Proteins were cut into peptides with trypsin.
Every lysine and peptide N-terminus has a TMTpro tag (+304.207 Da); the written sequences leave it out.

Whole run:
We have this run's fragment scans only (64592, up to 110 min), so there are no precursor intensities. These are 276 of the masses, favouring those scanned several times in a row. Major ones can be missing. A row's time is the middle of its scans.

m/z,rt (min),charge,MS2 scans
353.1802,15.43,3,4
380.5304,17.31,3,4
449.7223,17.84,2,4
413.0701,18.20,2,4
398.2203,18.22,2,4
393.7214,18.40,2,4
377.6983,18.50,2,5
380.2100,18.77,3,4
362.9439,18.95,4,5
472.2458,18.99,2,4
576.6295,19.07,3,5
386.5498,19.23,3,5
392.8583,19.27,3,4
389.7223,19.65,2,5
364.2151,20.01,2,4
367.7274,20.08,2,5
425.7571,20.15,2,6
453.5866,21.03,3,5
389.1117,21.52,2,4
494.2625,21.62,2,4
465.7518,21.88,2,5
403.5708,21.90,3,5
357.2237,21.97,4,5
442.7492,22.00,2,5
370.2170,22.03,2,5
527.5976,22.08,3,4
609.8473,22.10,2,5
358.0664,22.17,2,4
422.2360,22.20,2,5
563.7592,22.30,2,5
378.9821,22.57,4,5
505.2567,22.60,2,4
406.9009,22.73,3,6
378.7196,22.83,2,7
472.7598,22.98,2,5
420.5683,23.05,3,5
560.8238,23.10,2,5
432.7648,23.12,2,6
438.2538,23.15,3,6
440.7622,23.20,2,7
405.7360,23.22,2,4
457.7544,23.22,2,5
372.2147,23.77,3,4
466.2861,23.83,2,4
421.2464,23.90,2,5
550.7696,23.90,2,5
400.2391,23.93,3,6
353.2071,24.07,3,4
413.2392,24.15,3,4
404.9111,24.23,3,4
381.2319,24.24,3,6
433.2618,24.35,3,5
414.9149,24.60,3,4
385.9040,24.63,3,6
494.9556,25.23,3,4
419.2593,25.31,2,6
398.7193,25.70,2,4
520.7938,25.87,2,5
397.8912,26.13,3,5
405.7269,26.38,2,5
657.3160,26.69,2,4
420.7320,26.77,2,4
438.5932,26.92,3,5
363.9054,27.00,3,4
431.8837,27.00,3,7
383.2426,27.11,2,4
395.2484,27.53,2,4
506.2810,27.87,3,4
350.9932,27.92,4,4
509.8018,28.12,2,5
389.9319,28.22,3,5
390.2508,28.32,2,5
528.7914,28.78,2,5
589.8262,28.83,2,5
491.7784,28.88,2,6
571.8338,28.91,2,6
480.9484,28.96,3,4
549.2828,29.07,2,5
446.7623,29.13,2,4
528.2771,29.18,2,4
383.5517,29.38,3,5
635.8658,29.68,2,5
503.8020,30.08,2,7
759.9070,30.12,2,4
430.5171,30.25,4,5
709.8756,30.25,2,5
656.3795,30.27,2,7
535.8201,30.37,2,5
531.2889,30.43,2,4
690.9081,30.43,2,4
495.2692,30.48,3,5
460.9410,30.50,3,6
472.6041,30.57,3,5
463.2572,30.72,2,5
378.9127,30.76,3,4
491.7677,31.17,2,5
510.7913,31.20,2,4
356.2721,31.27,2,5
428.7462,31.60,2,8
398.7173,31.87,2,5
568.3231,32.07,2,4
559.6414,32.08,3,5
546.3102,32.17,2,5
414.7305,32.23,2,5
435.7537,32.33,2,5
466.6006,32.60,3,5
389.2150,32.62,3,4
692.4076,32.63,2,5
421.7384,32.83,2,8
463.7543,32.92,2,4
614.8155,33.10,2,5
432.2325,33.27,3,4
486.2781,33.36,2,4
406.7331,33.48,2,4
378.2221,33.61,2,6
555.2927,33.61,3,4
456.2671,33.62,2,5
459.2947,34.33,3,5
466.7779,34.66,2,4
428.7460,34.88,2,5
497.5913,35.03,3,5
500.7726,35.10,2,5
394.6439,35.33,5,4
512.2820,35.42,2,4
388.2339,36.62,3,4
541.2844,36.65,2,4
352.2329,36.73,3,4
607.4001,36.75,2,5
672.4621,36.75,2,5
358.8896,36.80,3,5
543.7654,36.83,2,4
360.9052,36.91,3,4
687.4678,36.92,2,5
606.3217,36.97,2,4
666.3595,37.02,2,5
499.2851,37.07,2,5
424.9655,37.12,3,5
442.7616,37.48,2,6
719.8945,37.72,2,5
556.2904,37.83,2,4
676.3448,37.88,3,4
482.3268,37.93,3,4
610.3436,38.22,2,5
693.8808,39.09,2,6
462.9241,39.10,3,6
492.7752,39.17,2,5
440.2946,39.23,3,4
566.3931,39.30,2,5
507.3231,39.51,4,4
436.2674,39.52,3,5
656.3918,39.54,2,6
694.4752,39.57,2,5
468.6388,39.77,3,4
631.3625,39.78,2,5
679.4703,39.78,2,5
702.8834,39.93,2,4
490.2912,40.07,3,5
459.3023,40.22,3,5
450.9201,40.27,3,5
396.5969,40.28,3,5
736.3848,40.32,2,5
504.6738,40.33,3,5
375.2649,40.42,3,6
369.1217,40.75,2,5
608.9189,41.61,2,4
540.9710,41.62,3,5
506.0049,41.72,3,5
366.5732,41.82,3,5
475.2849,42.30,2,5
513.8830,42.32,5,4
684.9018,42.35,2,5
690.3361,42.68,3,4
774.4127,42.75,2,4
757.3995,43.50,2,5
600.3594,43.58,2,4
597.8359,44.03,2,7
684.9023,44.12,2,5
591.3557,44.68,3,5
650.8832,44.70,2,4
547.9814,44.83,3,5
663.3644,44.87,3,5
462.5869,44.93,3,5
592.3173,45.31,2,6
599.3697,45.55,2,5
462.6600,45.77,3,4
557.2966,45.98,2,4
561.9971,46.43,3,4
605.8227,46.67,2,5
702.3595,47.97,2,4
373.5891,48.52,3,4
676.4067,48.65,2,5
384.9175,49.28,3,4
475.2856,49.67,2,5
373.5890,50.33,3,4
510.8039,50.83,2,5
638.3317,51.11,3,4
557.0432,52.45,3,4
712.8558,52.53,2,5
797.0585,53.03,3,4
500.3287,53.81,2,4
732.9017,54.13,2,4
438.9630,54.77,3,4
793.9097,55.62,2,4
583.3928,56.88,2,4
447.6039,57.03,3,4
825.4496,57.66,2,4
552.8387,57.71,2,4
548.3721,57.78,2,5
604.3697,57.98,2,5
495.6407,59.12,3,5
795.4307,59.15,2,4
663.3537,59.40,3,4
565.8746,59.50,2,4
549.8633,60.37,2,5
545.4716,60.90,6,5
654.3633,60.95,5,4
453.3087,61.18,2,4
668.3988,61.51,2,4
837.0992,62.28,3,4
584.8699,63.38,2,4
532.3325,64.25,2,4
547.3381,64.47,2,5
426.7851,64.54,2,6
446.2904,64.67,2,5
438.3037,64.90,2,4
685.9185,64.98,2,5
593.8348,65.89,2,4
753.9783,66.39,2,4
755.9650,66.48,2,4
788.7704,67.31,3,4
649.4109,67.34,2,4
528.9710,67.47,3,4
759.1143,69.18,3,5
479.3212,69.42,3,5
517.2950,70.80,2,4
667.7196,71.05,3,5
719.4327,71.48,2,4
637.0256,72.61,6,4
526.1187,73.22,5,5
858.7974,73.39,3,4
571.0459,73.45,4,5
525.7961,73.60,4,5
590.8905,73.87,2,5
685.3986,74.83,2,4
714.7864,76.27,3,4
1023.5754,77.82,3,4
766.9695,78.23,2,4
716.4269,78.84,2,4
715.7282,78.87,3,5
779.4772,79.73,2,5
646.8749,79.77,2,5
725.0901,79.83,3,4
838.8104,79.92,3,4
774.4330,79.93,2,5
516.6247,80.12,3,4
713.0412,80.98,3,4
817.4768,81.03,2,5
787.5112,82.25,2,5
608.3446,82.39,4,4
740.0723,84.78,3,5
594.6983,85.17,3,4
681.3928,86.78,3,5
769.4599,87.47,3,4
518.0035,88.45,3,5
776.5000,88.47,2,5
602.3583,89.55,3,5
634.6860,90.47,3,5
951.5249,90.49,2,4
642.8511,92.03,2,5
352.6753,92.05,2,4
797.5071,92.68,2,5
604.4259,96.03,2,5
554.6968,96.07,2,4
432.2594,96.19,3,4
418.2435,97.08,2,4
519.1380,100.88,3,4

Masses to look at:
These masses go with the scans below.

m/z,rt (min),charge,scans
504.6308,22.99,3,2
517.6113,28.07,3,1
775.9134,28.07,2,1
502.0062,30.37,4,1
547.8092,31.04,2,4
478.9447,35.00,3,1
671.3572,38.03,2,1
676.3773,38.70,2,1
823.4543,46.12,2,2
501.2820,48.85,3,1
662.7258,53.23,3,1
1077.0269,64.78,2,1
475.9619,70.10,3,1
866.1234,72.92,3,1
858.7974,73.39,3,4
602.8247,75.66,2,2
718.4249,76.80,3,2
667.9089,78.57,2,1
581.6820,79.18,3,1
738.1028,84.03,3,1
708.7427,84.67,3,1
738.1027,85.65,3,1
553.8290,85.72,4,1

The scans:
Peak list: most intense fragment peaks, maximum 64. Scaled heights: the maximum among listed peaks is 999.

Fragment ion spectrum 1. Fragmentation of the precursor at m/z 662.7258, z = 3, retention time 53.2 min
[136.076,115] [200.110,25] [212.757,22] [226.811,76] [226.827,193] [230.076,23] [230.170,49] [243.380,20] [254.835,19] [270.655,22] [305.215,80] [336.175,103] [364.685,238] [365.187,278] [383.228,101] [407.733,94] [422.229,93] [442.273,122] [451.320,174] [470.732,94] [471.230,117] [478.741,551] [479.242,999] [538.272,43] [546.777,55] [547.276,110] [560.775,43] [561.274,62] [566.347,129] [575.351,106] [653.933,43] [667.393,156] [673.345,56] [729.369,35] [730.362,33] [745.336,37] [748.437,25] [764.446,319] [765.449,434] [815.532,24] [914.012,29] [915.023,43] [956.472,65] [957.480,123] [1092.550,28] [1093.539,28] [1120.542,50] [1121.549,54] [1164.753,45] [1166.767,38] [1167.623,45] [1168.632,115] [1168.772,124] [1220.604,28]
Possible sequences: unknown

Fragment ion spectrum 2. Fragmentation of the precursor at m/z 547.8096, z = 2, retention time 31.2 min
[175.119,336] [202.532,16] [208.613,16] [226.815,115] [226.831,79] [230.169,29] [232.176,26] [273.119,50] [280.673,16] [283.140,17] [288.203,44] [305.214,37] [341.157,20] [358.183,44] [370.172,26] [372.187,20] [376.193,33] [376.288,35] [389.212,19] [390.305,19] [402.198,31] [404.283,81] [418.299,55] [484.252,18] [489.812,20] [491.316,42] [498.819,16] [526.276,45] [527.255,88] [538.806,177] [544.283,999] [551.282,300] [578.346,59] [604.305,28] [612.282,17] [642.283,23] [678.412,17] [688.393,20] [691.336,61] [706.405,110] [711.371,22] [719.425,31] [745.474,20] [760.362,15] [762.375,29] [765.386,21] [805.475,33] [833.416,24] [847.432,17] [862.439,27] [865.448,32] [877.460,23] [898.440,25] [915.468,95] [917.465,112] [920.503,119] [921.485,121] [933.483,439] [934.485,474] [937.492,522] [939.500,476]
Possible sequences: {"VSSQVDR": "75%", "anything else": "25%"}
Peak annotations: 175.119 (y1), 273.119 (y2-17), 305.214 (intact tag), 372.187 (y3-17), 376.288 (a1), 389.212 (y3), 402.198 (int SSQV), 404.283 (b1), 491.316 (b2), 538.806 (prec-18^2), 578.346 (b3), 604.305 (y5), 678.412 (a4), 688.393 (b4-18), 691.336 (y6), 706.405 (b4), 805.475 (b5), 920.503 (b6)

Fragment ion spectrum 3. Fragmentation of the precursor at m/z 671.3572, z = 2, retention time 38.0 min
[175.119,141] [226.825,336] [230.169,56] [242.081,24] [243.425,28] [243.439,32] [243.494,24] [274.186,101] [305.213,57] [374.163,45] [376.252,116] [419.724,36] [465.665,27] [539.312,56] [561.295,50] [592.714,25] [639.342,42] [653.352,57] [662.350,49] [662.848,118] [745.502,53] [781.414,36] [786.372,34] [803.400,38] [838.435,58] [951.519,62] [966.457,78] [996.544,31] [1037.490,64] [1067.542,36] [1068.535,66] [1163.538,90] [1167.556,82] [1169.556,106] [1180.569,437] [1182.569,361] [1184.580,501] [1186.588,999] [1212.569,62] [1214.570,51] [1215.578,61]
Possible sequences: {"AYNQGLSER": "99%"}
Peak annotations: 175.119 (y1), 305.213 (intact tag), 374.163 (y3-17), 376.252 (b1), 539.312 (b2), 561.295 (y5), 653.352 (b3), 662.350 (prec-18^2), 662.848 (prec-17^2), 781.414 (b4), 786.372 (y7-17), 803.400 (y7), 838.435 (b5), 951.519 (b6), 966.457 (y8)

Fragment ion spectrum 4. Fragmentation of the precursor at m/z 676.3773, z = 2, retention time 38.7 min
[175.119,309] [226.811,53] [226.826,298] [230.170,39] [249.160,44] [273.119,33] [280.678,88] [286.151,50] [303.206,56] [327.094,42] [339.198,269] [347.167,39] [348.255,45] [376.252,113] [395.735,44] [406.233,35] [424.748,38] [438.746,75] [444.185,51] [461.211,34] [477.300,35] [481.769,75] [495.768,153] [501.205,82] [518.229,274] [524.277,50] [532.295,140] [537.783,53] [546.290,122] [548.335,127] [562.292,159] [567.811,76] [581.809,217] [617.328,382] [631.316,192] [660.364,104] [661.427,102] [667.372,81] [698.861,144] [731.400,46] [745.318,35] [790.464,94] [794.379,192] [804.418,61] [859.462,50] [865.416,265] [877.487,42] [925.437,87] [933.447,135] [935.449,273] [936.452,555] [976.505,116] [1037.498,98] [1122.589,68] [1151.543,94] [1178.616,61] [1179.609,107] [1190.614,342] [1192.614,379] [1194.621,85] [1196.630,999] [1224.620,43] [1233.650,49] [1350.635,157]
Possible sequences: {"ATAIESTAQR": "99%"}
Peak annotations: 175.119 (y1), 286.151 (y2-17), 348.255 (a1), 376.252 (b1), 477.300 (b2), 548.335 (b3), 562.292 (y5), 661.427 (b4), 667.372 (prec-18^2), 790.464 (b5), 804.418 (y7), 877.487 (b6), 976.505 (y9)
Another precursor seems to contribute: RTDAQNTAAYIGNGDR/3 at m/z 676.34, with 347.167 (y3), 461.211 (y4), 518.229 (y5), 631.316 (y6), 794.379 (y7), 865.416 (y8), 936.452 (y9), 1037.498 (y10), 1151.543 (y11), 1233.650 (b9), 1350.635 (y13)

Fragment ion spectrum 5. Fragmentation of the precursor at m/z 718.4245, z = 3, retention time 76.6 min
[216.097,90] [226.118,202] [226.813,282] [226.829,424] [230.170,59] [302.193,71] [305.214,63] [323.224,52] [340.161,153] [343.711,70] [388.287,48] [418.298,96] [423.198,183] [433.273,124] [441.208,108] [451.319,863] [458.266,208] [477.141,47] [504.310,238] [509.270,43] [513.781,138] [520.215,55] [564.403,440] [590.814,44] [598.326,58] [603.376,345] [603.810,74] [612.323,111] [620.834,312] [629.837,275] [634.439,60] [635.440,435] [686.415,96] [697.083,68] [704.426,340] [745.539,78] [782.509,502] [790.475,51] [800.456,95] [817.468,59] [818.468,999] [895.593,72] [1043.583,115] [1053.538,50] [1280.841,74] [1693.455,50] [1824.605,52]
Possible sequences: {"QAVTNPQNTLFAIK": "99%"}
Peak annotations: 216.097 (int TN), 226.118 (int PQ), 305.214 (intact tag), 340.161 (int NPQ), 433.273 (b1), 441.208 (int TNPQ), 451.319 (y1), 504.310 (b2), 564.403 (y2), 603.376 (b3), 635.440 (y3), 686.415 (b4-18), 704.426 (b4), 782.509 (y4), 790.475 (a5), 800.456 (b5-18), 818.468 (b5), 895.593 (y5), 1043.583 (b7)

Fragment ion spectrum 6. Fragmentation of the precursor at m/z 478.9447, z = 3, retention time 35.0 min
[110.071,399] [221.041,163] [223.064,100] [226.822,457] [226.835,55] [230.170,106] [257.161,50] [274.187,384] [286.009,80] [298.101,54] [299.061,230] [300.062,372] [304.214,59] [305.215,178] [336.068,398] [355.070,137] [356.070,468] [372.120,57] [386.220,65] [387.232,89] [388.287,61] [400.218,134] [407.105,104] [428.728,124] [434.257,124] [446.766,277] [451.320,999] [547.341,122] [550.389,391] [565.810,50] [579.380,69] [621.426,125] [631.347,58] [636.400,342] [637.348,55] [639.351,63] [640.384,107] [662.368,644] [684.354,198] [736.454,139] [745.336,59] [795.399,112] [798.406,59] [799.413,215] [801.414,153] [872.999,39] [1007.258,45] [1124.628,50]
Possible sequences: {"Q[+0.9840]LDHGQK": "99%"}
Peak annotations: 110.071 (imm. H), 305.215 (intact tag), 387.232 (y4^2), 400.218 (b4^2), 428.728 (b5^2), 434.257 (b1), 451.320 (y1), 547.341 (b2), 579.380 (y2), 636.400 (y3), 662.368 (b3)

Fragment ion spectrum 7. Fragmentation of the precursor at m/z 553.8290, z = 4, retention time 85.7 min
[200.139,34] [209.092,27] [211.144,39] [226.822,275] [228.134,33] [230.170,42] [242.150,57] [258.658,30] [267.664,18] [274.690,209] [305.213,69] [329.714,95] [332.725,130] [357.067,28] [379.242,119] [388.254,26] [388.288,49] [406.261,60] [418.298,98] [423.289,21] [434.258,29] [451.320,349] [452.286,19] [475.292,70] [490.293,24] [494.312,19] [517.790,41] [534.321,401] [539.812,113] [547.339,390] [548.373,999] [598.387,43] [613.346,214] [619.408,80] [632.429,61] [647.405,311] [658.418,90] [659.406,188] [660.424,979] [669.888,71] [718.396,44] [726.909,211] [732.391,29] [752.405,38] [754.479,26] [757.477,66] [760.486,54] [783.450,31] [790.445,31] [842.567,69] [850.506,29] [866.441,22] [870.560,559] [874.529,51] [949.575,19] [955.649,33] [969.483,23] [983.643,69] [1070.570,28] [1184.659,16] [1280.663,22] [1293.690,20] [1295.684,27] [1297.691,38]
Possible sequences: {"TQLINLFEVADGKR": "99%"}
Peak annotations: 305.213 (intact tag), 332.725 (y3^2), 406.261 (b1), 475.292 (y6^2), 534.321 (b2), 539.812 (y7^2), 613.346 (y8^2), 619.408 (a3), 647.405 (b3), 669.888 (y9^2), 718.396 (y10-17^2), 726.909 (y10^2), 760.486 (b4), 783.450 (y11^2), 850.506 (y5), 874.529 (b5), 949.575 (y6)

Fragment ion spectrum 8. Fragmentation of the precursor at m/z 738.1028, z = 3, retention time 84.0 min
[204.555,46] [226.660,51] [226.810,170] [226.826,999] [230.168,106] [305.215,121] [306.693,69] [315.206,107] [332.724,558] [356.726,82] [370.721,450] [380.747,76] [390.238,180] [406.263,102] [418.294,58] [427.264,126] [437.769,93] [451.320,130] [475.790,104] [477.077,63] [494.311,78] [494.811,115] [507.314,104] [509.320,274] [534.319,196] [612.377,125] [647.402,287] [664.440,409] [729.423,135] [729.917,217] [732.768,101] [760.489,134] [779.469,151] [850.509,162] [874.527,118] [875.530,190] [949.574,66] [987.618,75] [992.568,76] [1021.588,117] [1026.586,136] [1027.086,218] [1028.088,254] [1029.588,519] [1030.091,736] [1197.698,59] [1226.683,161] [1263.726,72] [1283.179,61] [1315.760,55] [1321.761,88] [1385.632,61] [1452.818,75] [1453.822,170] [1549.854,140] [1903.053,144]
The same neutral mass as scan 7, at another charge, but 2 min earlier. The peaks in common include scan 7's b1, b2, b3, b4, b5, y3^2, y5 and y6.
Possible sequences: {"TQLINLFEVADGKR": "99%"}
Peak annotations: 305.215 (intact tag), 332.724 (y3^2), 390.238 (y4^2), 406.263 (b1), 534.319 (b2), 647.402 (b3), 664.440 (y3), 760.489 (b4), 779.469 (y4), 850.509 (y5), 874.527 (b5), 949.574 (y6), 987.618 (b6), 1263.726 (b8), 1321.761 (y9-17), 1452.818 (y10)

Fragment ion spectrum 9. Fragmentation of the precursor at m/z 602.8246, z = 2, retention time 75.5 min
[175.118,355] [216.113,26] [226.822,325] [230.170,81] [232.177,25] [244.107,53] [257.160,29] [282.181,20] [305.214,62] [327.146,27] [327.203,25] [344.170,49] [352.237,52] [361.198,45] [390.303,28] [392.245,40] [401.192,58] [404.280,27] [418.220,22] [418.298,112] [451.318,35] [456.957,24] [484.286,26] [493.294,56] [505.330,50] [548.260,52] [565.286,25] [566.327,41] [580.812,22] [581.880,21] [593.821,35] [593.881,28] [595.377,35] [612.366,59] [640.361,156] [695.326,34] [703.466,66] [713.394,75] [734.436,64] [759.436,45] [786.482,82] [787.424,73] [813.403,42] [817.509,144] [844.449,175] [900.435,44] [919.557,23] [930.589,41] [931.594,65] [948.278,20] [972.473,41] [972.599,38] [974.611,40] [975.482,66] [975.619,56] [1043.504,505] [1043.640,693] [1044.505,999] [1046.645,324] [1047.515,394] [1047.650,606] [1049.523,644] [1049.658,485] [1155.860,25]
Possible sequences: {"STFFGWR": "99%"}
Peak annotations: 175.118 (y1), 305.214 (intact tag), 344.170 (y2-17), 361.198 (y2), 392.245 (b1), 401.192 (y3-17), 418.220 (y3), 493.294 (b2), 548.260 (y4-17), 565.286 (y4), 593.821 (prec-18^2), 612.366 (a3), 640.361 (b3), 695.326 (y5-17), 759.436 (a4), 787.424 (b4), 813.403 (y6), 844.449 (b5)
Another precursor seems to contribute: LSVVNLVR/2 at m/z 602.39, with 505.330 (b2), 703.466 (b4), 786.482 (y7), 817.509 (b5), 930.589 (b6)

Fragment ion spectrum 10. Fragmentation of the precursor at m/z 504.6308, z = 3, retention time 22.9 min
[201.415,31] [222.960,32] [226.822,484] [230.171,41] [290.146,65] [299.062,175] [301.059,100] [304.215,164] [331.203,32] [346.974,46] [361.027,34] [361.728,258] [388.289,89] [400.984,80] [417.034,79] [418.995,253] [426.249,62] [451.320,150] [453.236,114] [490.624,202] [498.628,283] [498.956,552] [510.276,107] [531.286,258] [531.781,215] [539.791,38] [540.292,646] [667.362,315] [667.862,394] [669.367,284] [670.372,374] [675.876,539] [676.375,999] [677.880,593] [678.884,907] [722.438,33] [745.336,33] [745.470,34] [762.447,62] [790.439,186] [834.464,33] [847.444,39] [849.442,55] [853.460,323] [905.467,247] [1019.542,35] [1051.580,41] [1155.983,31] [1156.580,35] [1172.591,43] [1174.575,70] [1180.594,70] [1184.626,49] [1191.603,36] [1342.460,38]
Possible sequences: {"RAEEDRK": "98%"}
Peak annotations: 304.215 (y2^2), 331.203 (b3^2), 361.728 (y3^2), 426.249 (y4^2), 451.320 (y1), 453.236 (b5^2), 498.628 (prec-18^3), 498.956 (prec-17^3), 531.286 (b6^2), 762.447 (a4), 790.439 (b4), 834.464 (y4-17), 905.467 (b5), 1051.580 (y6)

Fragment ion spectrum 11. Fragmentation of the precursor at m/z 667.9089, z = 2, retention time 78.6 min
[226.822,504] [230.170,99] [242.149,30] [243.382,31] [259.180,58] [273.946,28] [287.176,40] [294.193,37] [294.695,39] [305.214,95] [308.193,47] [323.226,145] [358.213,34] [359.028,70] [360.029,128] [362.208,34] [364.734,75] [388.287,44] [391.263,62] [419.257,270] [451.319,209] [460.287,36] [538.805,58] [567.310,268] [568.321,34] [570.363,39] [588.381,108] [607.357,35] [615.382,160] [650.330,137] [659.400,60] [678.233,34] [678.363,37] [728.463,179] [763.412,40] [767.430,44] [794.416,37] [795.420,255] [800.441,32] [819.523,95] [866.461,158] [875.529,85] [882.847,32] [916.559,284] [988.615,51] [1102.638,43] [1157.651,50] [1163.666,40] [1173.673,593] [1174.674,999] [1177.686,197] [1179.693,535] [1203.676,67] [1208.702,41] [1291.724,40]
Possible sequences: {"NPVIFLTAR": "99%"}
Peak annotations: 305.214 (intact tag), 391.263 (a1), 419.257 (b1), 460.287 (y4), 607.357 (y5), 615.382 (b3), 659.400 (prec-17^2), 728.463 (b4), 875.529 (b5), 916.559 (y8), 988.615 (b6)

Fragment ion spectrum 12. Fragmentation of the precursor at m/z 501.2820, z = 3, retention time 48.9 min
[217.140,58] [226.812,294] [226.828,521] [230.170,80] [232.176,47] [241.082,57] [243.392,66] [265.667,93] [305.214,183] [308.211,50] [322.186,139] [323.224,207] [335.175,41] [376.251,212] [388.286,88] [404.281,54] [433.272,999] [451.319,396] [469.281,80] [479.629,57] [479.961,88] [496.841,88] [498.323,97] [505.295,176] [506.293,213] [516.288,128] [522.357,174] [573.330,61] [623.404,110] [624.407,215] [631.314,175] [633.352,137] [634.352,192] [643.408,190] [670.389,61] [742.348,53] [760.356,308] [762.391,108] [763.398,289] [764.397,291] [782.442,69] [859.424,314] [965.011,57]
Possible sequences: {"QPLVEDNNIR": "99%"}
Peak annotations: 305.214 (intact tag), 433.272 (b1), 516.288 (y4), 631.314 (y5), 643.408 (b3), 742.348 (y6-18), 760.356 (y6), 859.424 (y7)

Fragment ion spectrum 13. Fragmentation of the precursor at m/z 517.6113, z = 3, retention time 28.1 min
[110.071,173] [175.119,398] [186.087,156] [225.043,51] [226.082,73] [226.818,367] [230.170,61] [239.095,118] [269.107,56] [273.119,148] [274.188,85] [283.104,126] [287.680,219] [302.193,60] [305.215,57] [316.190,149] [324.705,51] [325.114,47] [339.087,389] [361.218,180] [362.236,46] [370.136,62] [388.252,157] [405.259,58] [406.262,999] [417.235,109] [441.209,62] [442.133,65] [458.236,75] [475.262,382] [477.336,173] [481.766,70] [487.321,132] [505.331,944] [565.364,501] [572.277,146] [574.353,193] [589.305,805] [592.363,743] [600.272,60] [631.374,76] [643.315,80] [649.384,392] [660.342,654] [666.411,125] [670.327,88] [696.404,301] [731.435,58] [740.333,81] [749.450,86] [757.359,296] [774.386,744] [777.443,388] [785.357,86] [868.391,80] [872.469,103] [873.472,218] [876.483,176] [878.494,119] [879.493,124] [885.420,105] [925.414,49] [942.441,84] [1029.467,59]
Possible sequences: {"TVSGQNANNSVR": "99%"}
Peak annotations: 175.119 (y1), 186.087 (int GQ), 273.119 (int SGQ), 274.188 (y2), 305.215 (intact tag), 361.218 (y3), 406.262 (b1), 458.236 (y4-17), 475.262 (y4), 477.336 (a2), 487.321 (b2-18), 505.331 (b2), 572.277 (y5-17), 574.353 (b3-18), 589.305 (y5), 592.363 (b3), 631.374 (b4-18), 643.315 (y6-17), 649.384 (b4), 660.342 (y6), 749.450 (a5), 757.359 (y7-17), 774.386 (y7), 777.443 (b5), 873.472 (b6-18), 885.420 (y8-17), 942.441 (y9-17), 1029.467 (y10-17)

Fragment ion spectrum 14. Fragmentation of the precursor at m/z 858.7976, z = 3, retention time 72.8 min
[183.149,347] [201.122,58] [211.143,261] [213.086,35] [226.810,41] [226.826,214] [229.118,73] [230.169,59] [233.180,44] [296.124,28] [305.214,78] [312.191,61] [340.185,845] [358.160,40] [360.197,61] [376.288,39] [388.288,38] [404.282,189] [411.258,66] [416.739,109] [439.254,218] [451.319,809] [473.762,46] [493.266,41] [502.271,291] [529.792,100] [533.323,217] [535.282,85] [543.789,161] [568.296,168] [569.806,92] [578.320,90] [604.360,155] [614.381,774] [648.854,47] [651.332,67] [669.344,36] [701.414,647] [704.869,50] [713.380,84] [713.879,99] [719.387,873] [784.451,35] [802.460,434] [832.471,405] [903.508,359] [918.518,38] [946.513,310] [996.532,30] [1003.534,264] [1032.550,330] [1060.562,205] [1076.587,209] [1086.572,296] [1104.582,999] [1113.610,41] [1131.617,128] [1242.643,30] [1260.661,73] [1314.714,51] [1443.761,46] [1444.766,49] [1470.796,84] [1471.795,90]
Possible sequences: {"VEADLNGTPIEVETTSYK": "99%"}
Peak annotations: 183.149 (int PI-28), 201.122 (int DL-28), 211.143 (int PI), 229.118 (int DL), 305.214 (intact tag), 312.191 (int TPI), 340.185 (int PIE), 358.160 (int EVE), 376.288 (a1), 404.282 (b1), 439.254 (int PIEV), 451.319 (y1), 533.323 (b2), 568.296 (int PIEVE), 604.360 (b3), 614.381 (y2), 669.344 (int PIEVET), 701.414 (y3), 719.387 (b4), 784.451 (y4-18), 802.460 (y4), 832.471 (b5), 903.508 (y5), 918.518 (a6), 946.513 (b6), 1003.534 (b7), 1032.550 (y6), 1076.587 (a8), 1086.572 (b8-18), 1104.582 (b8), 1113.610 (y7-18), 1131.617 (y7), 1242.643 (y8-18), 1260.661 (y8), 1314.714 (b10), 1443.761 (b11), 1444.766 (b11+i), 1470.796 (y10), 1471.795 (y10+i)

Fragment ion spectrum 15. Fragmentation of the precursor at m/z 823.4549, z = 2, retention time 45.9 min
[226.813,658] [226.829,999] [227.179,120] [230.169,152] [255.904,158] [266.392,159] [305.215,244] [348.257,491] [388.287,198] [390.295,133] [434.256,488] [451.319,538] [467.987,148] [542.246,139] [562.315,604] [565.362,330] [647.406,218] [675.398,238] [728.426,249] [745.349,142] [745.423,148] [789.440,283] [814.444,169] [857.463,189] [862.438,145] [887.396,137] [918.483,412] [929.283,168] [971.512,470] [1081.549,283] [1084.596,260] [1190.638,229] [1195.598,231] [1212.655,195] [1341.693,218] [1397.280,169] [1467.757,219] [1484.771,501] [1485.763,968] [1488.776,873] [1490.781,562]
Possible sequences: {"EQINQ[+0.9840]YNK": "99%"}
Peak annotations: 305.215 (intact tag), 434.256 (b1), 451.319 (y1), 562.315 (b2), 565.362 (y2), 647.406 (a3), 675.398 (b3), 728.426 (y3), 789.440 (b4), 814.444 (prec-18^2), 857.463 (y4), 918.483 (b5), 971.512 (y5), 1081.549 (b6), 1084.596 (y6), 1195.598 (b7), 1212.655 (y7)

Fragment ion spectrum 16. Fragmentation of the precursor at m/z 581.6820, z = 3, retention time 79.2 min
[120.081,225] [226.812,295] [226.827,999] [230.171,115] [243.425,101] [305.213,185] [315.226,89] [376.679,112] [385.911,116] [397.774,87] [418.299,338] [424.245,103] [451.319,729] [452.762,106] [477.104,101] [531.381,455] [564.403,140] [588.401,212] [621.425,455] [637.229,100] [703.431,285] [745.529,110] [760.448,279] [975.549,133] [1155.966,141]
Possible sequences: {"LLGDGSQFGIK": "99%"}
Peak annotations: 120.081 (imm. F), 305.213 (intact tag), 418.299 (b1), 451.319 (y1), 531.381 (b2), 564.403 (y2), 588.401 (b3), 621.425 (y3), 703.431 (b4), 760.448 (b5), 975.549 (b7)

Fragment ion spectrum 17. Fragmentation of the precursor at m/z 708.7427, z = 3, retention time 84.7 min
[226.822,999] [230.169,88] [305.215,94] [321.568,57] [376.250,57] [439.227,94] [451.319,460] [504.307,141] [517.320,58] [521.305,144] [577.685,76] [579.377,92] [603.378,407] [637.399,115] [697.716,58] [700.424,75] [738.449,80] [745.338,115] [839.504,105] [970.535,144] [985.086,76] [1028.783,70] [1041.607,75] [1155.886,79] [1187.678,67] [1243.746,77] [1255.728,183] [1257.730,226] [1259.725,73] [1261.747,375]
Possible sequences: {"AQVPLNNIMTTWK": "99%"}
Peak annotations: 305.215 (intact tag), 376.250 (b1), 439.227 (int PLNN), 451.319 (y1), 504.307 (b2), 603.378 (b3), 637.399 (y2), 700.424 (b4), 738.449 (y3), 839.504 (y4), 970.535 (y5), 1041.607 (b7)

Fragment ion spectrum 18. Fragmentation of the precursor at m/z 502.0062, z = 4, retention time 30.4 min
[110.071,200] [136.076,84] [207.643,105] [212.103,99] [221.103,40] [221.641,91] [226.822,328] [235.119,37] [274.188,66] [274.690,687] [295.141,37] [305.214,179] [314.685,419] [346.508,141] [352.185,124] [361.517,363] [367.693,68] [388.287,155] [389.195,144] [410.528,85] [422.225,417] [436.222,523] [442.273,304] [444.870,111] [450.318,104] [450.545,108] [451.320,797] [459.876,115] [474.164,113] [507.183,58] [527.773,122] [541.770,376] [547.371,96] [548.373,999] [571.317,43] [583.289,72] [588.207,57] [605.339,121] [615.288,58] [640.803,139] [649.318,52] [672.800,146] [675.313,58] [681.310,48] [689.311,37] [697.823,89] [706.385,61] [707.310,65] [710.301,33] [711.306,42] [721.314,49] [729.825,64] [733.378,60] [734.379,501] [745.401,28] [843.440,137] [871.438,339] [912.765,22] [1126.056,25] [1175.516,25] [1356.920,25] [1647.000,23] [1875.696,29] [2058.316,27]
Possible sequences: {"HYEHPNEDMPK": "99%"}
Peak annotations: 110.071 (imm. H), 136.076 (imm. Y), 212.103 (int PN), 221.641 (b1^2), 235.119 (int HP), 274.690 (y2^2), 305.214 (intact tag), 361.517 (b6^3), 367.693 (b3^2), 436.222 (b4^2), 442.273 (b1), 451.320 (y1), 541.770 (b6^2), 548.373 (y2), 605.339 (b2), 706.385 (a3), 734.379 (b3), 843.440 (a4), 871.438 (b4)

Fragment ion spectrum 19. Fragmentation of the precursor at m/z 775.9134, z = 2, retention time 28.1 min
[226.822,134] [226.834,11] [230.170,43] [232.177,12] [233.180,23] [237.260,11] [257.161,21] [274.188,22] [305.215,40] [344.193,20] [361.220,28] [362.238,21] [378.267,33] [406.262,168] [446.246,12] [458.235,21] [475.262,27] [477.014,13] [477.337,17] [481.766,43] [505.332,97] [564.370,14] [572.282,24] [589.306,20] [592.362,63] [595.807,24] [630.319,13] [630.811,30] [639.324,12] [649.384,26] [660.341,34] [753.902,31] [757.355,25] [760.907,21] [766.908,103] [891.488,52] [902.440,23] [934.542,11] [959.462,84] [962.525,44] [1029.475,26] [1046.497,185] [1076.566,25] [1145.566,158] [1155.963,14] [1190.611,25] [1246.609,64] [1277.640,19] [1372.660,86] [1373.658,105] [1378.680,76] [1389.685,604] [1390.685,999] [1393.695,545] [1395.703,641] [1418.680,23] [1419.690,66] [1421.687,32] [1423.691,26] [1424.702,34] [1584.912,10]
Same neutral mass as scan 13, in a different charge state and at about the same time. The peaks in common include that scan's b2, b3, b4, y2, y3, y4, y5 and y6.
Possible sequences: {"TVSGQNANNSVR": "99%"}
Peak annotations: 257.161 (y2-17), 274.188 (y2), 305.215 (intact tag), 344.193 (y3-17), 361.220 (y3), 378.267 (a1), 406.262 (b1), 458.235 (y4-17), 475.262 (y4), 477.337 (a2), 505.332 (b2), 564.370 (a3), 572.282 (y5-17), 589.306 (y5), 592.362 (b3), 649.384 (b4), 660.341 (y6), 757.355 (y7-17), 766.908 (prec-18^2), 891.488 (b6), 902.440 (y8), 959.462 (y9), 962.525 (b7), 1029.475 (y10-17), 1046.497 (y10), 1076.566 (b8), 1145.566 (y11), 1190.611 (b9), 1277.640 (b10)

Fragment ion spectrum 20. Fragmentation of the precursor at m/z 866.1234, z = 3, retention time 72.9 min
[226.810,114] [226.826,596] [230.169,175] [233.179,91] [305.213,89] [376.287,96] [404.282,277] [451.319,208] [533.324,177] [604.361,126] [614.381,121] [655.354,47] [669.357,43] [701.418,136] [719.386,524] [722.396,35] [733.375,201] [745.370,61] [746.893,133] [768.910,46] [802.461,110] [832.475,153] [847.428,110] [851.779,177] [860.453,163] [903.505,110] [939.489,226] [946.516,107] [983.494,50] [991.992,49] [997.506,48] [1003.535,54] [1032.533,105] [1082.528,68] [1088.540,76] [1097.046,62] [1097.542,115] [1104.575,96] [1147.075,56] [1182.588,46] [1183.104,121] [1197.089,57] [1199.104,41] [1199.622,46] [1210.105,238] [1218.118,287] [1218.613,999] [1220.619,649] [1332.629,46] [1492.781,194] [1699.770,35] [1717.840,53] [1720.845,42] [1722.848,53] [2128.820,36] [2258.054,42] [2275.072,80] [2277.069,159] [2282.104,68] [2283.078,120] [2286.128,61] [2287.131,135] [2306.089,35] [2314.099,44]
Relative to scan 14, the neutral mass is about 21.98 Da heavier. Shared peaks include scan 14's b6, b7, b8, y1, y2, y3, y4 and y5. Shifted by that mass: that scan's y10 to 1492.781.
Possible sequences: {"VEADLNGTPIEVETTSYK and a sodium ion in place of a proton (+21.982 Da), position not fixed by the fragments": "90%"}
Peak annotations: 305.213 (intact tag), 376.287 (a1), 404.282 (b1), 451.319 (y1), 533.324 (b2), 604.361 (b3), 614.381 (y2), 701.418 (y3), 719.386 (b4), 746.893 (y10^2), 802.461 (y4), 832.475 (b5), 860.453 (prec-17^3), 903.505 (y5), 939.489 (y14^2), 946.516 (b6), 1003.535 (b7), 1088.540 (y17-17^2), 1097.046 (y17^2), 1097.542 (y17^2+i), 1104.575 (b8), 1492.781 (y10)

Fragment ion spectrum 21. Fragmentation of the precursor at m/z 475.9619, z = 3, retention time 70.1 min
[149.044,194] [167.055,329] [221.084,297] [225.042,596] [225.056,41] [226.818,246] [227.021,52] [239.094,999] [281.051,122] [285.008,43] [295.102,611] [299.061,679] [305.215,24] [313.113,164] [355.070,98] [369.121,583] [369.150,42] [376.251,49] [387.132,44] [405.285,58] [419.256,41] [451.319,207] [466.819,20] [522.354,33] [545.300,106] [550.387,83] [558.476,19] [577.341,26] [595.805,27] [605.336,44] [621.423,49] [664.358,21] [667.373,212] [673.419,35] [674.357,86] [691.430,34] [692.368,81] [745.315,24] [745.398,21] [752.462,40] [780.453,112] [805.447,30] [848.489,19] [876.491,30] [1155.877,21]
Possible sequences: {"NWSLAVK": "90%"}
Peak annotations: 305.215 (intact tag), 419.256 (b1), 451.319 (y1), 550.387 (y2), 577.341 (a2), 605.336 (b2), 621.423 (y3), 674.357 (b3-18), 692.368 (b3), 805.447 (b4), 848.489 (a5), 876.491 (b5)

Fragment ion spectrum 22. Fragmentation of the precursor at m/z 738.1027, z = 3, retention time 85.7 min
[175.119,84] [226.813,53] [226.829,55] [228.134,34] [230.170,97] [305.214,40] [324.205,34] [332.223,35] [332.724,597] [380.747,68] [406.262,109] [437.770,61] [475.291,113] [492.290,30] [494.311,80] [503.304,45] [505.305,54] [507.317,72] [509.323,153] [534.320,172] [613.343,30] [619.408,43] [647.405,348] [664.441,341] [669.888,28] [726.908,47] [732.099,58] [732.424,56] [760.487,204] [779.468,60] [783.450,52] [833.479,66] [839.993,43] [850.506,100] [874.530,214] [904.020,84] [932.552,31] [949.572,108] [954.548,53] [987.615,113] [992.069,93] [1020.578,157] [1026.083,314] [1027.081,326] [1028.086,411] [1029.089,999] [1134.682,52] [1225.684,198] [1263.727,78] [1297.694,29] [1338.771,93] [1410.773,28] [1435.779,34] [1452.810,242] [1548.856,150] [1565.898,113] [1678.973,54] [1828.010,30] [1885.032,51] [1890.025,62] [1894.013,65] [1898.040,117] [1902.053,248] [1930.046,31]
Same precursor as scan 8, but 2 min later. Recurring here: scan 8's b6, b8, y3, y3^2, y4, y5, y6 and y10.
Possible sequences: {"TQLINLFEVADGKR": "99%"}
Peak annotations: 175.119 (y1), 228.134 (int IN), 305.214 (intact tag), 332.724 (y3^2), 406.262 (b1), 475.291 (y6^2), 534.320 (b2), 613.343 (y8^2), 619.408 (a3), 647.405 (b3), 664.441 (y3), 669.888 (y9^2), 726.908 (y10^2), 732.099 (prec-18^3), 732.424 (prec-17^3), 760.487 (b4), 779.468 (y4), 783.450 (y11^2), 833.479 (y5-17), 839.993 (y12^2), 850.506 (y5), 874.530 (b5), 904.020 (y13^2), 932.552 (y6-17), 949.572 (y6), 987.615 (b6), 1134.682 (b7), 1225.684 (y8), 1263.727 (b8), 1338.771 (y9), 1435.779 (y10-17), 1452.810 (y10), 1548.856 (b11), 1565.898 (y11), 1678.973 (y12)

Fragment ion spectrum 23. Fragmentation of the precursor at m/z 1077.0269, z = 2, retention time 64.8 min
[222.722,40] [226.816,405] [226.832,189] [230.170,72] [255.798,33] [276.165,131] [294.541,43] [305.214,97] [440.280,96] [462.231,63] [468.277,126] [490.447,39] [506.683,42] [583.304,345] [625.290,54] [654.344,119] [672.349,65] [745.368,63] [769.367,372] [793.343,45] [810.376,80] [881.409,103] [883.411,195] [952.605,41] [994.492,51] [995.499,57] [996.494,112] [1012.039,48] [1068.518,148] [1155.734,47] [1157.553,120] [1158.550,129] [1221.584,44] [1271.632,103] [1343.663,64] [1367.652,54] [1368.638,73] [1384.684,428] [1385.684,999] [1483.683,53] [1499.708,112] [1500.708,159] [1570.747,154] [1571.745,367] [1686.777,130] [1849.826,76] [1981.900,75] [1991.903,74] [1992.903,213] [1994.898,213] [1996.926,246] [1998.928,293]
Possible sequences: {"YDAN[+0.9840]NIYLAANYGETR": "99%"}
Peak annotations: 276.165 (y2), 305.214 (intact tag), 440.280 (a1), 462.231 (y4), 468.277 (b1), 583.304 (b2), 625.290 (y5), 654.344 (b3), 769.367 (b4), 793.343 (y7-17), 810.376 (y7), 881.409 (y8), 883.411 (b5), 994.492 (y9), 995.499 (y9+i), 996.494 (b6), 1068.518 (prec-17^2), 1157.553 (y10), 1158.550 (y10+i), 1367.652 (y12-17), 1384.684 (y12), 1499.708 (y13), 1500.708 (y13+i), 1570.747 (y14)

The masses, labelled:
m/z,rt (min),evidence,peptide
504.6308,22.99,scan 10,RAEEDRK
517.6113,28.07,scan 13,TVSGQNANNSVR
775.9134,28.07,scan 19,TVSGQNANNSVR
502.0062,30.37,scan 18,HYEHPNEDMPK
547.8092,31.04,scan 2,VSSQVDR (uncertain)
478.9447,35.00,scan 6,Q[+0.9840]LDHGQK
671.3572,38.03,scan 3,AYNQGLSER
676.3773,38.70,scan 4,ATAIESTAQR
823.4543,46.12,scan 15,EQINQ[+0.9840]YNK
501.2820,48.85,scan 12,QPLVEDNNIR
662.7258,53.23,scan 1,not assigned
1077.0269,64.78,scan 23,YDAN[+0.9840]NIYLAANYGETR
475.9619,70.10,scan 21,NWSLAVK
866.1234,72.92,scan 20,VEADLNGTPIEVETTSYK + a sodium ion in place of a proton (+21.982 Da) (site open)
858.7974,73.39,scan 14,VEADLNGTPIEVETTSYK
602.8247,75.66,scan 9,STFFGWR
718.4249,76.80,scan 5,QAVTNPQNTLFAIK
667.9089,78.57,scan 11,NPVIFLTAR
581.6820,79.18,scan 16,LLGDGSQFGIK
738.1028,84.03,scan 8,TQLINLFEVADGKR
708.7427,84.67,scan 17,AQVPLNNIMTTWK
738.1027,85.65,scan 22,TQLINLFEVADGKR
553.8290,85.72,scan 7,TQLINLFEVADGKR